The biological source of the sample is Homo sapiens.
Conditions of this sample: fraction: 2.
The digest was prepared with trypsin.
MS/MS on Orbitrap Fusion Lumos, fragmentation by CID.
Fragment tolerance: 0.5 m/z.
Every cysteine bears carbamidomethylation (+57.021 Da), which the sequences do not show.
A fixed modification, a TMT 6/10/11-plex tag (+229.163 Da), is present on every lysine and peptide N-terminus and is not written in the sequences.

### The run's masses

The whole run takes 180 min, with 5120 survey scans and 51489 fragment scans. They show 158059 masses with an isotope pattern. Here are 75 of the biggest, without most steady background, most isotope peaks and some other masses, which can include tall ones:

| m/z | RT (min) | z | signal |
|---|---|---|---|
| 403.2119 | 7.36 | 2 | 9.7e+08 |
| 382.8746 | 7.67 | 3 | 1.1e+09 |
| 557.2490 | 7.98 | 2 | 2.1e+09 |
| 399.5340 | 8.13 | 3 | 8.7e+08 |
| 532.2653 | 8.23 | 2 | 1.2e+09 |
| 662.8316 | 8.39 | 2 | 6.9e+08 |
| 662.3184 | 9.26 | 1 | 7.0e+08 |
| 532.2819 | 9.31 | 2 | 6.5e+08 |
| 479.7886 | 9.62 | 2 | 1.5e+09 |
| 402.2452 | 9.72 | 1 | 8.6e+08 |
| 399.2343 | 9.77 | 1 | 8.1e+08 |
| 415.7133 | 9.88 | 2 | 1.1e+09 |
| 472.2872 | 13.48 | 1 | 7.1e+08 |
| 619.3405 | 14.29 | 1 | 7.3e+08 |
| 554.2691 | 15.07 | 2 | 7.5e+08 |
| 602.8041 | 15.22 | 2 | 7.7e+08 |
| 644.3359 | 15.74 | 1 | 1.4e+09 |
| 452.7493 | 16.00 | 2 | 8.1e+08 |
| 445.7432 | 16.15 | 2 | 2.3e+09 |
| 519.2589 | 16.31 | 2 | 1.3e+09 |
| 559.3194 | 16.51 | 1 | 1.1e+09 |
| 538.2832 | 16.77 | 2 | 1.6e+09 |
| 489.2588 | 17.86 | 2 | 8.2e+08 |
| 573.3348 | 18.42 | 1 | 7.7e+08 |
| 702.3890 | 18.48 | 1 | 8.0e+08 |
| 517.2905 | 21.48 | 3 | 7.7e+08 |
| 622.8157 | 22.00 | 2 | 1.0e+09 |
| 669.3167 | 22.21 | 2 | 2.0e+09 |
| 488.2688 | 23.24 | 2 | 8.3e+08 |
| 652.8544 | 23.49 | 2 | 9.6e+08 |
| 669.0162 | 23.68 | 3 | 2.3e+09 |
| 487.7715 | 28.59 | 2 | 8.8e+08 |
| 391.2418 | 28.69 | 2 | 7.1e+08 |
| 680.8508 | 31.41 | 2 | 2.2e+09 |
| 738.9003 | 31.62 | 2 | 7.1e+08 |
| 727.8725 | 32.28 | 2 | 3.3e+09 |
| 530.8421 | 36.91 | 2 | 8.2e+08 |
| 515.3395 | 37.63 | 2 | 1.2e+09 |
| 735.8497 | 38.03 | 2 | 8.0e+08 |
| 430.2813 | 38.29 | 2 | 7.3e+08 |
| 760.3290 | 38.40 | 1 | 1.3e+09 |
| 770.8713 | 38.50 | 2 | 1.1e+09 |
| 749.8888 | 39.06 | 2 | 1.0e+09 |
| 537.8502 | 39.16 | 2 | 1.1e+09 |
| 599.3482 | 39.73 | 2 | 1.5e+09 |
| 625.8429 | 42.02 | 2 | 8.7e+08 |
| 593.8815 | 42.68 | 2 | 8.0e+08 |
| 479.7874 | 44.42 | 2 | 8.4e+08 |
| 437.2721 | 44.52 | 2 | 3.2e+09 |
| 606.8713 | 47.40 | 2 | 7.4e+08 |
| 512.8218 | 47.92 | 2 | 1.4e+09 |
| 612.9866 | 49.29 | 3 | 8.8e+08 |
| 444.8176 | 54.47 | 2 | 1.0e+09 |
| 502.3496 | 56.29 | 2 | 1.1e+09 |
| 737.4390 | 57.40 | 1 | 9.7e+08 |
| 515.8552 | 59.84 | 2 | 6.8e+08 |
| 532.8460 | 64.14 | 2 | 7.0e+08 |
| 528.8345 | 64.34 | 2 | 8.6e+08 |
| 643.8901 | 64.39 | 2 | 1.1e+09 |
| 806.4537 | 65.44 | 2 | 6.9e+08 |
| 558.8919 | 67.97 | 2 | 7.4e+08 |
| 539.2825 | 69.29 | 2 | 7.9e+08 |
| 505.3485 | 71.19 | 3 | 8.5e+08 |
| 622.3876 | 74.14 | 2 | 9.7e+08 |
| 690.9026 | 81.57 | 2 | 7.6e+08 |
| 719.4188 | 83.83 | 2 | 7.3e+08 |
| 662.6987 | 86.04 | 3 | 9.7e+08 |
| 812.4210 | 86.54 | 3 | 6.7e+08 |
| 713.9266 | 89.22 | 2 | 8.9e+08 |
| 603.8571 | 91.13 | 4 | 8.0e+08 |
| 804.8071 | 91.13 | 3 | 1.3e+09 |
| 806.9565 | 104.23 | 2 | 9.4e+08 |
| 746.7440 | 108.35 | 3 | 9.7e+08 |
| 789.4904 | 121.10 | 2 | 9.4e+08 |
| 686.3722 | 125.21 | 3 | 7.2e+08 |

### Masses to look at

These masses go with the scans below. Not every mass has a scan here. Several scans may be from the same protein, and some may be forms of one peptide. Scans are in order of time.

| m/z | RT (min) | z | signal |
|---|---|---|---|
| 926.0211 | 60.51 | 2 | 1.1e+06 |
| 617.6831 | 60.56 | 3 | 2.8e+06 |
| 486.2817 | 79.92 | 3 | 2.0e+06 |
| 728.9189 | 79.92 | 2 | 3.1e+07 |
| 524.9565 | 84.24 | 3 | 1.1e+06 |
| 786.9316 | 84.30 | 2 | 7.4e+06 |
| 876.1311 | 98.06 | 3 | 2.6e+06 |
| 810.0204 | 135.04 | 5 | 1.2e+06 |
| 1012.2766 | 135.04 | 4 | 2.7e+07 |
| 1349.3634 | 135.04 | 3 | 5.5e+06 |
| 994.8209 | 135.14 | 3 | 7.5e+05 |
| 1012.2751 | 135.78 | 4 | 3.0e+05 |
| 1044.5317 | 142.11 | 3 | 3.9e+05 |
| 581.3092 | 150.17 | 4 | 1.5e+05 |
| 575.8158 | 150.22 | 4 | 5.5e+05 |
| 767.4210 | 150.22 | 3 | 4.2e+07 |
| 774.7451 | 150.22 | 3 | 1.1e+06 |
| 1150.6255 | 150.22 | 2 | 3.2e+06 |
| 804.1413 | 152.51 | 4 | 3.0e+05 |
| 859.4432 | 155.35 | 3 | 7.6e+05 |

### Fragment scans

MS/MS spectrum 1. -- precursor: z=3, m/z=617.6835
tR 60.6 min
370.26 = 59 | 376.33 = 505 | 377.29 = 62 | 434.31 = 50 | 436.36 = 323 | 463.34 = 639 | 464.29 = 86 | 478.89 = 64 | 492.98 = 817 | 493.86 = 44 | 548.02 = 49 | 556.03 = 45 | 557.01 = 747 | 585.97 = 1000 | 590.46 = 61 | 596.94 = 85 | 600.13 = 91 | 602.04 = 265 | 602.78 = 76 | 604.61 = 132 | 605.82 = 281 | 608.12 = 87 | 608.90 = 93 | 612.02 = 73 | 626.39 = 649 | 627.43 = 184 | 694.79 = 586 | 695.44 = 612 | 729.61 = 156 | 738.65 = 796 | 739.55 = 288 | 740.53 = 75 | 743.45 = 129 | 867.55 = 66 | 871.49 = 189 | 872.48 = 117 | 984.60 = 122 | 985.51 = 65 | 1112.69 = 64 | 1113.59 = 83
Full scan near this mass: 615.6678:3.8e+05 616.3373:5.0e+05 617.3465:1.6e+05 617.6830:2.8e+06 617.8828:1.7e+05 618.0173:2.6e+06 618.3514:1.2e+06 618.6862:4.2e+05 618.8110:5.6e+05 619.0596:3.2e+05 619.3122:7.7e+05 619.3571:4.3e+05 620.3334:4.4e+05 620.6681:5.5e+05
Explained peaks: 376.33 = y1 | 463.34 = y2 | 626.39 = y3 | 739.55 = y4 | 370.26 = y4++ | 867.55 = y5 | 434.31 = y5++ | 743.45 = b4 | 871.49 = b5 | 436.36 = b5++ | 984.60 = b6 | 492.98 = b6++ | 1112.69 = b7 | 557.01 = b7++ | 694.79 = b9++ | 738.65 = b10++ | 548.02 = b7-H2O++ | 604.61 = b8-H2O++ | 729.61 = b10-H2O++ | 612.02 = precursor-H2O+++ | 377.29 = y1 iso1 | 464.29 = y2 iso1 | 627.43 = y3 iso1 | 740.53 = y4 iso1 | 872.48 = b5 iso1 | 985.51 = b6 iso1
Candidate: QQEQQLQLYSK
How sure: 0.99
Other possibilities: nothing close
Protein: Protein FAN (NSMAF, Q92636)

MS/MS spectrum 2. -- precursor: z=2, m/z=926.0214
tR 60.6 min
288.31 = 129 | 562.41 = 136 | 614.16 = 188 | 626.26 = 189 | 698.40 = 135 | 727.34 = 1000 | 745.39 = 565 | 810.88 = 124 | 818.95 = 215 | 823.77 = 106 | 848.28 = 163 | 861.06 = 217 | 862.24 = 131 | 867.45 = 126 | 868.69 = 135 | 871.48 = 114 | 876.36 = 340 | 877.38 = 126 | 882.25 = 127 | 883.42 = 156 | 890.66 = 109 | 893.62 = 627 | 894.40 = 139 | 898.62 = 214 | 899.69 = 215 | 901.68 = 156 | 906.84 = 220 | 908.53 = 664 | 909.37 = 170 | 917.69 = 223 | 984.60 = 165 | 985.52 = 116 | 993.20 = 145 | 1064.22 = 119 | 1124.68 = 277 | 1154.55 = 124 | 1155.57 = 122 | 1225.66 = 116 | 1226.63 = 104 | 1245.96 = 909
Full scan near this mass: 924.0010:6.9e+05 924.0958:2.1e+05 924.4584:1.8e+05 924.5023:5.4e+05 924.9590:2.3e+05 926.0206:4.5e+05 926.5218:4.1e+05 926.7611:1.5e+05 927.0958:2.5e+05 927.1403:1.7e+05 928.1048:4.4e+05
Same neutral mass as scan 1, at another charge and at about the same time. Recurring here: that scan's b5, b6, y3 and y5.
Explained peaks: 626.26 = y3 | 867.45 = y5 | 871.48 = b5 | 984.60 = b6 | 1225.66 = b8 | 985.52 = b6 iso1 | 1226.63 = b8 iso1
Candidate: QQEQQLQLYSK
How sure: 0.90
Other possibilities: nothing close
Protein: Protein FAN (NSMAF, Q92636)

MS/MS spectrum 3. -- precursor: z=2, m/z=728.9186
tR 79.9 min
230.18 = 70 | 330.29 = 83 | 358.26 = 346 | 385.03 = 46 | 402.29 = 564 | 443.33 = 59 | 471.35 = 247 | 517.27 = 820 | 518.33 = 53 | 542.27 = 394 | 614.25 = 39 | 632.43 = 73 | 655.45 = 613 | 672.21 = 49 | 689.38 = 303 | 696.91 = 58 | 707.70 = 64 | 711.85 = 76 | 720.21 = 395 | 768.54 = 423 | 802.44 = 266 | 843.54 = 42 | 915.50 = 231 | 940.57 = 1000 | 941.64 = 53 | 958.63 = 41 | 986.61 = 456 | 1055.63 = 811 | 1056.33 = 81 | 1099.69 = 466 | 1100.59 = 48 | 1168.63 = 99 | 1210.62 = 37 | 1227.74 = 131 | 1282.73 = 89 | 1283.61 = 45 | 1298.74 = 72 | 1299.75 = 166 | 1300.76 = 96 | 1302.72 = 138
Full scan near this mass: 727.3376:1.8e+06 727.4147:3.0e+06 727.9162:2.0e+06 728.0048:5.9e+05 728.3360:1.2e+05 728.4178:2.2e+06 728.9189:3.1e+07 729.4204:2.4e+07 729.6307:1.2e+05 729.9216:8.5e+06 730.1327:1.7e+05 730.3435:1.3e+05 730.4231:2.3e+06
Explained peaks: 402.29 = y3 | 517.27 = y4 | 632.43 = y5 | 689.38 = y6 | 802.44 = y7 | 915.50 = y8 | 986.61 = y9 | 1099.69 = y10 | 358.26 = b1 | 471.35 = b2 | 542.27 = b3 | 655.45 = b4 | 768.54 = b5 | 940.57 = b7 | 1055.63 = b8 | 1168.63 = b9 | 1282.73 = b10 | 614.25 = y5-H2O | 672.21 = y6-NH3 | 330.29 = a1 | 443.33 = a2 | 720.21 = precursor-H2O++ | 518.33 = y4 iso1 | 941.64 = b7 iso1 | 1100.59 = y10 iso1 | 1283.61 = b10 iso1
Candidate: QLAIIGDDINR
How sure: 0.99
Other possibilities: nothing close
Protein: Bcl-2 homologous antagonist/killer (BAK1, Q16611)

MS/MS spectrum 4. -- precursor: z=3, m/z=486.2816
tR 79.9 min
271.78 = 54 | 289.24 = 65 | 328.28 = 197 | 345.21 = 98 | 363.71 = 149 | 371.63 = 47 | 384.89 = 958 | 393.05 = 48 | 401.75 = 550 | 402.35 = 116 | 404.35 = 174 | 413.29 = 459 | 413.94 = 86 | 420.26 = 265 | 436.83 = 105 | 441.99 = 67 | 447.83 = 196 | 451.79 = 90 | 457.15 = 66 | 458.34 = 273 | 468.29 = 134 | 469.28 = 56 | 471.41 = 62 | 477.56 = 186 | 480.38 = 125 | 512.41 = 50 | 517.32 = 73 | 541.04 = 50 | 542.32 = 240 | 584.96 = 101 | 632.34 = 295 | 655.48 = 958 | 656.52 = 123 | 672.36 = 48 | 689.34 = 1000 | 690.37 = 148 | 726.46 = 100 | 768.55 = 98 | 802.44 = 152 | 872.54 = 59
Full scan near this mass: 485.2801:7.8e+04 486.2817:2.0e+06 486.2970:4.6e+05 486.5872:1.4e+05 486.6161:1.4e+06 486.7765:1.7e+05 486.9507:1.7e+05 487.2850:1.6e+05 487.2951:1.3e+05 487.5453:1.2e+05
The same neutral mass as scan 3, in a different charge state and at about the same time. The peaks in common include scan 3's b3, b4, b5, y3, y4, y5, y6 and y7.
Explained peaks: 289.24 = y2 | 402.35 = y3 | 517.32 = y4 | 632.34 = y5 | 689.34 = y6 | 345.21 = y6++ | 802.44 = y7 | 401.75 = y7++ | 458.34 = y8++ | 471.41 = b2 | 542.32 = b3 | 655.48 = b4 | 328.28 = b4++ | 768.55 = b5 | 384.89 = b5++ | 413.29 = b6++ | 584.96 = b9++ | 672.36 = y6-NH3 | 404.35 = b6-H2O++ | 480.38 = precursor-H2O+++ | 656.52 = b4 iso1 | 690.37 = y6 iso1
Candidate: QLAIIGDDINR
How sure: 0.99
Other possibilities: nothing close
Protein: Bcl-2 homologous antagonist/killer (BAK1, Q16611)

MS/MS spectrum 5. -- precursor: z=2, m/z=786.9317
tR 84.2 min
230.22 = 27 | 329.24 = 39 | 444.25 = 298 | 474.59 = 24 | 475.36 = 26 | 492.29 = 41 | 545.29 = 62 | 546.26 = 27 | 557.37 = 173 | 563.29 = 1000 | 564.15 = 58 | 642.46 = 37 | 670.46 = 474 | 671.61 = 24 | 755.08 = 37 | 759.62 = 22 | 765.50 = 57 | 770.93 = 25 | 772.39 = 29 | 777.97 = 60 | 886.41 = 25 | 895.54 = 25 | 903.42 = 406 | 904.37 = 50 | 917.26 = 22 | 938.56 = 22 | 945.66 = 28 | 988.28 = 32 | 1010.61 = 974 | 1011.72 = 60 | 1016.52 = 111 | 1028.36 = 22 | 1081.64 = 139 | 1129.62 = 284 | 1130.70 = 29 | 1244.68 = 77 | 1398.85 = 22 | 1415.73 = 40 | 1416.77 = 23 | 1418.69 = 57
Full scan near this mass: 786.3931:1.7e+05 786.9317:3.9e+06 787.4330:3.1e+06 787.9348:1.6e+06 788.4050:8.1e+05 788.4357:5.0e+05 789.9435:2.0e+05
Explained peaks: 492.29 = y4 | 563.29 = y5 | 903.42 = y8 | 1016.52 = y9 | 1129.62 = y10 | 1244.68 = y11 | 329.24 = b1 | 444.25 = b2 | 557.37 = b3 | 670.46 = b4 | 895.54 = b6 | 1010.61 = b7 | 1081.64 = b8 | 1398.85 = b11 | 475.36 = y4-NH3 | 545.29 = y5-H2O | 886.41 = y8-NH3 | 642.46 = a4 | 777.97 = precursor-H2O++ | 564.15 = y5 iso1 | 671.61 = b4 iso1 | 904.37 = y8 iso1 | 1011.72 = b7 iso1 | 1130.70 = y10 iso1
Candidate: VDLLPQDAPGYR
How sure: 0.99
Other possibilities: nothing close
Protein: Nitric oxide-associated protein 1 (NOA1, Q8NC60)

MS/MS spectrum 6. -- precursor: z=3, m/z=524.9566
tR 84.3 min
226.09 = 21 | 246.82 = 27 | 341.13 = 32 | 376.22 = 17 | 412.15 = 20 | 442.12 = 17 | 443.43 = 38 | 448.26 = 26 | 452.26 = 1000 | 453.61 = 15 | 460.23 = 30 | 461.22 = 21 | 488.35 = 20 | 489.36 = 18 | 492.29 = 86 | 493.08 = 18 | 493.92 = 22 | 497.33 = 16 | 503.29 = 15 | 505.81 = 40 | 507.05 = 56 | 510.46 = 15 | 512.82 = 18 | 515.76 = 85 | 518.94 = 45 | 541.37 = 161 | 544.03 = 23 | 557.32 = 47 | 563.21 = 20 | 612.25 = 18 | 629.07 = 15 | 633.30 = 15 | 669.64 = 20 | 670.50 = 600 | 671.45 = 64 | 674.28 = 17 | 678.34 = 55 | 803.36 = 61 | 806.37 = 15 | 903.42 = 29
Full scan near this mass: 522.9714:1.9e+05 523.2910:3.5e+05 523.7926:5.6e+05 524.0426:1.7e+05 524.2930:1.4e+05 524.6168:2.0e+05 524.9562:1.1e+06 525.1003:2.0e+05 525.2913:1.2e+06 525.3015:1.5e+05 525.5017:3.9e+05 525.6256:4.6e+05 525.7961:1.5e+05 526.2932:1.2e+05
The same neutral mass as scan 5, in a different charge state and at about the same time. Recurring here: scan 5's b3, b4, y4, y5 and y8.
Explained peaks: 492.29 = y4 | 246.82 = y4++ | 563.21 = y5 | 678.34 = y6 | 806.37 = y7 | 903.42 = y8 | 452.26 = y8++ | 557.32 = b3 | 670.50 = b4 | 448.26 = b6++ | 505.81 = b7++ | 541.37 = b8++ | 671.45 = b4 iso1
Candidate: VDLLPQDAPGYR
How sure: 0.99
Other possibilities: nothing close
Protein: Nitric oxide-associated protein 1 (NOA1, Q8NC60)

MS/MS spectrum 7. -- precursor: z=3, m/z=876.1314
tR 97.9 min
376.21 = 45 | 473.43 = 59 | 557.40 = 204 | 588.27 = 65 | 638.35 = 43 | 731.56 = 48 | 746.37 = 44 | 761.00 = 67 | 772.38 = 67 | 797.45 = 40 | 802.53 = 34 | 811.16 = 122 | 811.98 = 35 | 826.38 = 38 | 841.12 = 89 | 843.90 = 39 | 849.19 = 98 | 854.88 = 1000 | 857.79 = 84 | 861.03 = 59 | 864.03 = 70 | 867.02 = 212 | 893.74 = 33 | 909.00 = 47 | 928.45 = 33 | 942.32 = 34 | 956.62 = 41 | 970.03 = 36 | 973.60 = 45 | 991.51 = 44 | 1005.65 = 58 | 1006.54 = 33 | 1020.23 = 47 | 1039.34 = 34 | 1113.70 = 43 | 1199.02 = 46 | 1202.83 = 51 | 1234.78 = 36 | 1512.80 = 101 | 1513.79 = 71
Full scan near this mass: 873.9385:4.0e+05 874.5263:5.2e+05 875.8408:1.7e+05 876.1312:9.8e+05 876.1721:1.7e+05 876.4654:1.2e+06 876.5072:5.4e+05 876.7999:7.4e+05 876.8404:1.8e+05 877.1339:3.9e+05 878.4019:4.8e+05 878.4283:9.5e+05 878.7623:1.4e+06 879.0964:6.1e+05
Explained peaks: 376.21 = y1 | 746.37 = y4 | 841.12 = y11++ | 1020.23 = y12++ | 588.27 = b3 | 1202.83 = b6 | 811.16 = b9++ | 1005.65 = b12++ | 928.45 = b4-NH3
Candidate: ENDKQETWMLM[+15.9949]ELQK
How sure: 0.99
Other possibilities: nothing close
Protein: Desmoplakin (DSP, P15924)

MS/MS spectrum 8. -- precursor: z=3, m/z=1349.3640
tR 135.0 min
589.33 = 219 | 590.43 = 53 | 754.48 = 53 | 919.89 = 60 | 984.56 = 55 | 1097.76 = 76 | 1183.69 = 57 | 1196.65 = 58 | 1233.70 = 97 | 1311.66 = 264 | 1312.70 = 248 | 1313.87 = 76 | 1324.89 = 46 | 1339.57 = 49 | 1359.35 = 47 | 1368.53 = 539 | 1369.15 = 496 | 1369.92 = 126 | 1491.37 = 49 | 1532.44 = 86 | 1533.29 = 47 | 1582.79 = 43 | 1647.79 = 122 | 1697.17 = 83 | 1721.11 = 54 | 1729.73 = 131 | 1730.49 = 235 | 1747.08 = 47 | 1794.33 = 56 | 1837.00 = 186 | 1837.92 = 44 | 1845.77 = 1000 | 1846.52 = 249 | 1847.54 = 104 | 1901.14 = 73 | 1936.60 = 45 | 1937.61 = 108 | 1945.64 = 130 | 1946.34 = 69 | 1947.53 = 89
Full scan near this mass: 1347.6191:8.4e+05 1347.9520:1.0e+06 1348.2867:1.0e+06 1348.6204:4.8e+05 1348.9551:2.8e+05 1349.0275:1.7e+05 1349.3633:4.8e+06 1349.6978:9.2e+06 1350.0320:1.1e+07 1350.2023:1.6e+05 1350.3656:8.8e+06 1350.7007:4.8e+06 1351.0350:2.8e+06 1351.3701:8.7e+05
Explained peaks: 589.33 = y5 | 1339.57 = y12 | 1324.89 = y24++ | 1368.53 = y25++ | 1747.08 = y32++ | 754.48 = b5 | 984.56 = b7 | 1097.76 = b8 | 1196.65 = b9 | 1311.66 = b10 | 919.89 = b15++ | 1729.73 = b30++ | 1794.33 = b31++ | 1936.60 = b34++ | 1359.35 = y25-H2O++ | 590.43 = y5 iso1 | 1312.70 = b10 iso1
Candidate: QPVTVTELVDSGILRPSTVNELESGQISYDEVGER
How sure: 0.90
Other possibilities: nothing close
Protein: Desmoplakin (DSP, P15924)

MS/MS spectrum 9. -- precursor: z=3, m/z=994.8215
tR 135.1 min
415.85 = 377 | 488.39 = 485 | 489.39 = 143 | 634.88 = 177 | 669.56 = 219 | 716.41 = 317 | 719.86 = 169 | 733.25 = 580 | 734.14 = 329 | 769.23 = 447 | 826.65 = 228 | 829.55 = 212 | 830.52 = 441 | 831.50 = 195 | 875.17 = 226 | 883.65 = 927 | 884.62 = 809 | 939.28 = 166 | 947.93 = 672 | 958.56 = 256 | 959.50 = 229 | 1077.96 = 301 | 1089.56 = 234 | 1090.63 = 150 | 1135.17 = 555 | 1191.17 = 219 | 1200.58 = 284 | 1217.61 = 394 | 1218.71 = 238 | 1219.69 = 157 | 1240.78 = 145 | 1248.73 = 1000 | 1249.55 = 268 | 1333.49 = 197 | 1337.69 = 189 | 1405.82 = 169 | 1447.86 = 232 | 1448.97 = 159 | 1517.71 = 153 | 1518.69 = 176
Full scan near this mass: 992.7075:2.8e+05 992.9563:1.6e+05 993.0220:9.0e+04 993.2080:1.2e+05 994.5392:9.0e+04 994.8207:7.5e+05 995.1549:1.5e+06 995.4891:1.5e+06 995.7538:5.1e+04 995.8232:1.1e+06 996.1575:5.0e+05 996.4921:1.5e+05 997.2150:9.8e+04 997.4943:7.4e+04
Explained peaks: 488.39 = y4 | 716.41 = y6 | 829.55 = y7 | 958.56 = y8 | 1089.56 = y9 | 1217.61 = y10 | 1517.71 = y13 | 1191.17 = y20++ | 1333.49 = y22++ | 830.52 = b5 | 415.85 = b5++ | 1337.69 = b9 | 669.56 = b9++ | 733.25 = b10++ | 769.23 = b11++ | 883.65 = b13++ | 947.93 = b14++ | 1077.96 = b16++ | 1200.58 = y10-NH3 | 1518.69 = b11-H2O | 489.39 = y4 iso1 | 831.50 = b5 iso1 | 1090.63 = y9 iso1 | 1218.71 = y10 iso1
Candidate: SRELDECFAQANDQMEILDSLIR
How sure: 0.99
Other possibilities: nothing close
Protein: Desmoplakin (DSP, P15924)

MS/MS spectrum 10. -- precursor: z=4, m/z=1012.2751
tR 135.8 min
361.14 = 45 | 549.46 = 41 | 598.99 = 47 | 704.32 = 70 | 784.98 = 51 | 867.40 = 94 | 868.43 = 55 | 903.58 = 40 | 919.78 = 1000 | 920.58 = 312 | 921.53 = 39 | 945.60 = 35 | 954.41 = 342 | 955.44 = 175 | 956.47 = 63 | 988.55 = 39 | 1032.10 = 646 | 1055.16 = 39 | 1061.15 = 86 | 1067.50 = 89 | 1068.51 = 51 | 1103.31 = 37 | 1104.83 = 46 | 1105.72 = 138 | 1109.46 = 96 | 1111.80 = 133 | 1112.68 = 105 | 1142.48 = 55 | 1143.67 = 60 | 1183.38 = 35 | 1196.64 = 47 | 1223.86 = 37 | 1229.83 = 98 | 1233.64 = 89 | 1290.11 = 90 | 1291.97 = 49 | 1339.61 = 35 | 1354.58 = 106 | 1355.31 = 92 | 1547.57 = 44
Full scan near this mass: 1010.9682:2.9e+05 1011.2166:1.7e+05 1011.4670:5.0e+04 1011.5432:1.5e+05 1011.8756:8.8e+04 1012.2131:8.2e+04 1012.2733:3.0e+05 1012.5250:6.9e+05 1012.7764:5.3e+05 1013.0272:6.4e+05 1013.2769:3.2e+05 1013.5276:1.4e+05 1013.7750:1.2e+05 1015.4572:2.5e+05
Same neutral mass as scan 8, in a different charge state. Shared peaks include that scan's b9, b15++ and y12.
Explained peaks: 361.14 = y3 | 704.32 = y6 | 867.40 = y7 | 954.41 = y8 | 1067.50 = y9 | 1339.61 = y12 | 1104.83 = y20++ | 1183.38 = y21++ | 1196.64 = b9 | 784.98 = b13++ | 919.78 = b15++ | 1111.80 = b19++ | 1233.64 = b21++ | 1290.11 = b22++ | 1354.58 = b23++ | 868.43 = y7 iso1 | 955.44 = y8 iso1 | 1068.51 = y9 iso1
Candidate: QPVTVTELVDSGILRPSTVNELESGQISYDEVGER
How sure: 0.90
Other possibilities: nothing close
Protein: Desmoplakin (DSP, P15924)

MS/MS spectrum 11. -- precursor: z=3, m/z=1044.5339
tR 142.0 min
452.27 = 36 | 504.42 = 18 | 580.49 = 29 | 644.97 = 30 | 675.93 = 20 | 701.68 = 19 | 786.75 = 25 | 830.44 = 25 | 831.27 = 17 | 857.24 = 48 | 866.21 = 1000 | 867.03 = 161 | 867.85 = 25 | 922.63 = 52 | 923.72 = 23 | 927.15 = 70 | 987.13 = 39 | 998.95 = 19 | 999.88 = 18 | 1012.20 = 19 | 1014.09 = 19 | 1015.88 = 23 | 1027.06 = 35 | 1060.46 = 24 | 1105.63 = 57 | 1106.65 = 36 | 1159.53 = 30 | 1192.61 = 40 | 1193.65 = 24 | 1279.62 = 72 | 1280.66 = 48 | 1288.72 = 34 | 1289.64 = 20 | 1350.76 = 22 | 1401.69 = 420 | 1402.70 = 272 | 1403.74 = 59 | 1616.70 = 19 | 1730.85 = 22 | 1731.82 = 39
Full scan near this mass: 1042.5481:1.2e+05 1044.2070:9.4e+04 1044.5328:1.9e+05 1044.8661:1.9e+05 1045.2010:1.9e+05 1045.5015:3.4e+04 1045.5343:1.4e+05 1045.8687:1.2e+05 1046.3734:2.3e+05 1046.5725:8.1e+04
Explained peaks: 504.42 = y2 | 1105.63 = y7 | 1192.61 = y8 | 1279.62 = y9 | 1350.76 = y10 | 1730.85 = y13 | 866.21 = y13++ | 922.63 = y14++ | 987.13 = y15++ | 830.44 = b6 | 1060.46 = b8 | 1159.53 = b9 | 1288.72 = b10 | 1401.69 = b11 | 927.15 = b15++ | 831.27 = b6 iso1 | 1106.65 = y7 iso1 | 1193.65 = y8 iso1 | 1280.66 = y9 iso1 | 1289.64 = b10 iso1 | 1402.70 = b11 iso1
Candidate: QGGQMVDDVELPPWASSPEDFLQK
How sure: 0.90
Other possibilities: nothing close
Protein: Protein FAN (NSMAF, Q92636)

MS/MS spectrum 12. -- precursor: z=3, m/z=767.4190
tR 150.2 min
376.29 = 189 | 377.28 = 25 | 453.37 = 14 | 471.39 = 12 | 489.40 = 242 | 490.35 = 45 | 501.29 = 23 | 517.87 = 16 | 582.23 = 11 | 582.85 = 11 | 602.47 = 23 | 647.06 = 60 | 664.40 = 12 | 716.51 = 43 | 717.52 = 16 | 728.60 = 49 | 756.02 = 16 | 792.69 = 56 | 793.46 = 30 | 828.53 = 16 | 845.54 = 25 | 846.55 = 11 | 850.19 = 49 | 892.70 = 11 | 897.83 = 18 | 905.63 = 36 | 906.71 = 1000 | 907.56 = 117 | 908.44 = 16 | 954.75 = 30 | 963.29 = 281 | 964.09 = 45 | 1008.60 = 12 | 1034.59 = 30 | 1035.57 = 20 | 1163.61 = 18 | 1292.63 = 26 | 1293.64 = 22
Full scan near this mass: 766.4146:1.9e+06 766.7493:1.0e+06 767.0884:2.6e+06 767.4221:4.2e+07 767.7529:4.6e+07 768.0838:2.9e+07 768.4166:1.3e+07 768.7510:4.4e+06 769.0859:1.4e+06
Explained peaks: 376.29 = y1 | 489.40 = y2 | 602.47 = y3 | 716.51 = y4 | 845.54 = y5 | 1008.60 = y6 | 501.29 = b3 | 664.40 = b4 | 905.63 = b6 | 1034.59 = b7 | 1163.61 = b8 | 1292.63 = b9 | 647.06 = b9++ | 728.60 = b10++ | 850.19 = b12++ | 906.71 = b13++ | 963.29 = b14++ | 377.28 = y1 iso1 | 490.35 = y2 iso1 | 717.52 = y4 iso1 | 846.55 = y5 iso1 | 1035.57 = b7 iso1 | 1293.64 = b9 iso1
Candidate: SAIYQLEEEYENLLK
How sure: 0.99
Other possibilities: nothing close
Protein: Desmoplakin (DSP, P15924)

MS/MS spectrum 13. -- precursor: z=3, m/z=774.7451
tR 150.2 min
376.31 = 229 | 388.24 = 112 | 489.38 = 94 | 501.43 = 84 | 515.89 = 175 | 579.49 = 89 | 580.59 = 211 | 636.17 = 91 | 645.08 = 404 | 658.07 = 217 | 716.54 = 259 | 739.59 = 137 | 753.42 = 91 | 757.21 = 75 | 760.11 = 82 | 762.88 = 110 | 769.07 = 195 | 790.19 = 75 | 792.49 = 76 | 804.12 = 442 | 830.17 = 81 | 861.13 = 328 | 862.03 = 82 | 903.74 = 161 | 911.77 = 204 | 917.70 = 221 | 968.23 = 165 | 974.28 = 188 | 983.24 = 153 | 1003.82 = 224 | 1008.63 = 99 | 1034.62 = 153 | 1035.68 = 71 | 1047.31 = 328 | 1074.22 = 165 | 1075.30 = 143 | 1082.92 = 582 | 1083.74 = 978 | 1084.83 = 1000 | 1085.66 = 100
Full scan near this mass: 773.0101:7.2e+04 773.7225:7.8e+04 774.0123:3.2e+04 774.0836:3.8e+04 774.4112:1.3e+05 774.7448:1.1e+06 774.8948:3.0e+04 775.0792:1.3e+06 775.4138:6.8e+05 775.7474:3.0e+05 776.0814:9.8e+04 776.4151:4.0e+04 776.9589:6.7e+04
Against scan 12, this peptide measures about 21.98 Da heavier. Shared peaks include that scan's b3, b7, y1, y2, y4 and y6. Moved by the same mass, divided by the ion's charge: that scan's b9++ to 658.07, b10++ to 739.59, b12++ to 861.13, b13++ to 917.70, b14++ to 974.28.
Explained peaks: 376.31 = y1 | 489.38 = y2 | 716.54 = y4 | 1008.63 = y6 | 580.59 = y7++ | 645.08 = y8++ | 830.17 = y11++ | 911.77 = y12++ | 968.23 = y13++ | 1003.82 = y14++ | 388.24 = b2 | 501.43 = b3 | 792.49 = b5 | 1034.62 = b7 | 658.07 = b9++ | 739.59 = b10++ | 804.12 = b11++ | 861.13 = b12++ | 917.70 = b13++ | 974.28 = b14++ | 757.21 = y10-H2O++ | 769.07 = precursor-H2O+++ | 1035.68 = b7 iso1
Candidate: SAIYQLEEEYENLLK and a sodium ion in place of a proton (+21.982 Da), position not fixed by the fragments
How sure: 0.90
Other possibilities: nothing close
Protein: Desmoplakin (DSP, P15924)

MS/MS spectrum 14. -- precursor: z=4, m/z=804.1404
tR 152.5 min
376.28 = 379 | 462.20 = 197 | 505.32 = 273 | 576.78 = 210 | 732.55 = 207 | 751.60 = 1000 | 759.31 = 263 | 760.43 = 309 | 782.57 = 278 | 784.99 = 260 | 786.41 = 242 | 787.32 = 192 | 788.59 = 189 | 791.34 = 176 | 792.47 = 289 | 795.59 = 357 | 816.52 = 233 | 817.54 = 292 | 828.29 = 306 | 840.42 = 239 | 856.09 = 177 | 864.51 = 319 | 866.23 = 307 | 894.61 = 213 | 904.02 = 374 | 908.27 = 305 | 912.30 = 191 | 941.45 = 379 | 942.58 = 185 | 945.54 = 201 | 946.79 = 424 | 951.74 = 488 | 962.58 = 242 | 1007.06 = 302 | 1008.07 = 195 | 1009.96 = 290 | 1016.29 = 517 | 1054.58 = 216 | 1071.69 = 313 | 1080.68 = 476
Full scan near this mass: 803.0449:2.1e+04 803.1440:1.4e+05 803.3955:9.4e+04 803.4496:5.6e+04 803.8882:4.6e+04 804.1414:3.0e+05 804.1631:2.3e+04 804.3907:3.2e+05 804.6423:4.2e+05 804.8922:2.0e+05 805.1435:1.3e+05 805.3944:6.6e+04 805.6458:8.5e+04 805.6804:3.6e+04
Explained peaks: 376.28 = y1 | 505.32 = y2 | 732.55 = y4 | 962.58 = y6 | 759.31 = y11++ | 864.51 = y13++ | 908.27 = y14++ | 951.74 = y15++ | 1016.29 = y16++ | 1080.68 = y17++ | 840.42 = b6 | 941.45 = b7 | 1054.58 = b8 | 792.47 = b13++ | 945.54 = y6-NH3 | 942.58 = b7 iso1
Candidate: SSSFSDTLEESSPIAAIFDTENLEK and a calcium ion in place of two protons (+37.947 Da), position not fixed by the fragments
How sure: 0.90
Other possibilities: nothing close
Protein: Desmoplakin (DSP, P15924)

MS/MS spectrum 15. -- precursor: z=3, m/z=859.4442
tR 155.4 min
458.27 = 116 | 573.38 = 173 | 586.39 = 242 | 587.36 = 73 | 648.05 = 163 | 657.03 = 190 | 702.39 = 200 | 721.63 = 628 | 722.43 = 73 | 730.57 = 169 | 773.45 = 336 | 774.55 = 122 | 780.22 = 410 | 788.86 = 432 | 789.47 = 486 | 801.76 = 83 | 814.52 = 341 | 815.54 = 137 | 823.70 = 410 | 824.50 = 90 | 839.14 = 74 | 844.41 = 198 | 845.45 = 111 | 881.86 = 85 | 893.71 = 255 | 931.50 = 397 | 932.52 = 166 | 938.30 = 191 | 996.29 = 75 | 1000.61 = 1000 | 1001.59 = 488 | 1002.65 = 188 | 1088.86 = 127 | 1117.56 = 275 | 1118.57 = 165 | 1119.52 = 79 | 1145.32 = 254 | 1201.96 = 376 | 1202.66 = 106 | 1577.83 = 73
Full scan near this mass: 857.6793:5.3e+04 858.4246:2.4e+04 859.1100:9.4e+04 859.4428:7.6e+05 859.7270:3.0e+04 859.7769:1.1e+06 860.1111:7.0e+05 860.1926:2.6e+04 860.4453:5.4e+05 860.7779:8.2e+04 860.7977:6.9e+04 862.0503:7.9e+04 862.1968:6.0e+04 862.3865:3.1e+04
Explained peaks: 458.27 = y4 | 573.38 = y5 | 702.39 = y6 | 773.45 = y7 | 844.41 = y8 | 931.50 = y9 | 788.86 = y14++ | 881.86 = y15++ | 996.29 = y17++ | 586.39 = b4 | 814.52 = b6 | 1000.61 = b7 | 657.03 = b10++ | 730.57 = b11++ | 823.70 = b12++ | 1088.86 = b18++ | 1145.32 = b19++ | 1201.96 = b20++ | 648.05 = b10-H2O++ | 721.63 = b11-H2O++ | 893.71 = b14-H2O++ | 1117.56 = y10 or y20++ | 587.36 = b4 iso1 | 774.55 = y7 iso1 | 815.54 = b6 iso1 | 845.45 = y8 iso1 | 932.52 = y9 iso1 | 1001.59 = b7 iso1
Candidate: IATAPMWPNTFWSAAEDGLIR
How sure: 0.99
Other possibilities: nothing close
Protein: WD and tetratricopeptide repeats protein 1 (WDTC1, Q8N5D0)

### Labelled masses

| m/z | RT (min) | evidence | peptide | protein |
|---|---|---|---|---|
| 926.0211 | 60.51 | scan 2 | QQEQQLQLYSK | NSMAF |
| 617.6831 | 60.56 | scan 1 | QQEQQLQLYSK | NSMAF |
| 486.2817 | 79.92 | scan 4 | QLAIIGDDINR | BAK1 |
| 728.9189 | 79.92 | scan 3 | QLAIIGDDINR | BAK1 |
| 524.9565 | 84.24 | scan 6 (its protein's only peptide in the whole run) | VDLLPQDAPGYR | NOA1 (rests on one peptide) |
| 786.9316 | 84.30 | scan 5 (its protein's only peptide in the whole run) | VDLLPQDAPGYR | NOA1 (rests on one peptide) |
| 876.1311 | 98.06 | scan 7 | ENDKQETWMLM[+15.9949]ELQK | DSP |
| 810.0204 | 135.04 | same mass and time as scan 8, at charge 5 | QPVTVTELVDSGILRPSTVNELESGQISYDEVGER | DSP |
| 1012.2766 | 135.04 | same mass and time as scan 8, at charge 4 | QPVTVTELVDSGILRPSTVNELESGQISYDEVGER | DSP |
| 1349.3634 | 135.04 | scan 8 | QPVTVTELVDSGILRPSTVNELESGQISYDEVGER | DSP |
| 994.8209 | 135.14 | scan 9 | SRELDECFAQANDQMEILDSLIR | DSP |
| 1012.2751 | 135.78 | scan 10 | QPVTVTELVDSGILRPSTVNELESGQISYDEVGER | DSP |
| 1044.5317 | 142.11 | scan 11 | QGGQMVDDVELPPWASSPEDFLQK | NSMAF |
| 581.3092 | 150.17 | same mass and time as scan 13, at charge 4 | SAIYQLEEEYENLLK plus a sodium ion in place of a proton (+21.982 Da), site not determined | DSP |
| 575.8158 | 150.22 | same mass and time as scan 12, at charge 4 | SAIYQLEEEYENLLK | DSP |
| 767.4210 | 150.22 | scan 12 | SAIYQLEEEYENLLK | DSP |
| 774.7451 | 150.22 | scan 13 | SAIYQLEEEYENLLK with a sodium ion in place of a proton (+21.982 Da) (unlocalised) | DSP |
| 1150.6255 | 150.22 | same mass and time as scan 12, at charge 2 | SAIYQLEEEYENLLK | DSP |
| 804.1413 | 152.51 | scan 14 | SSSFSDTLEESSPIAAIFDTENLEK with a calcium ion in place of two protons (+37.947 Da) (unlocalised) | DSP |
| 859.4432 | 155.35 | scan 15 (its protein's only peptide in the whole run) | IATAPMWPNTFWSAAEDGLIR | WDTC1 (rests on one peptide) |

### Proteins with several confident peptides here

- Scans 1, 2 and 11: 2 peptides of Protein FAN (NSMAF, Q92636). These scans cover residues 8-18 and 469-492 of its 917 residues.
- Scans 7, 8, 9, 10, 12, 13 and 14: 5 peptides of Desmoplakin (DSP, P15924). These scans cover residues 104-126, 246-260, 660-674, 2215-2249 and 2606-2630 of its 2871 residues.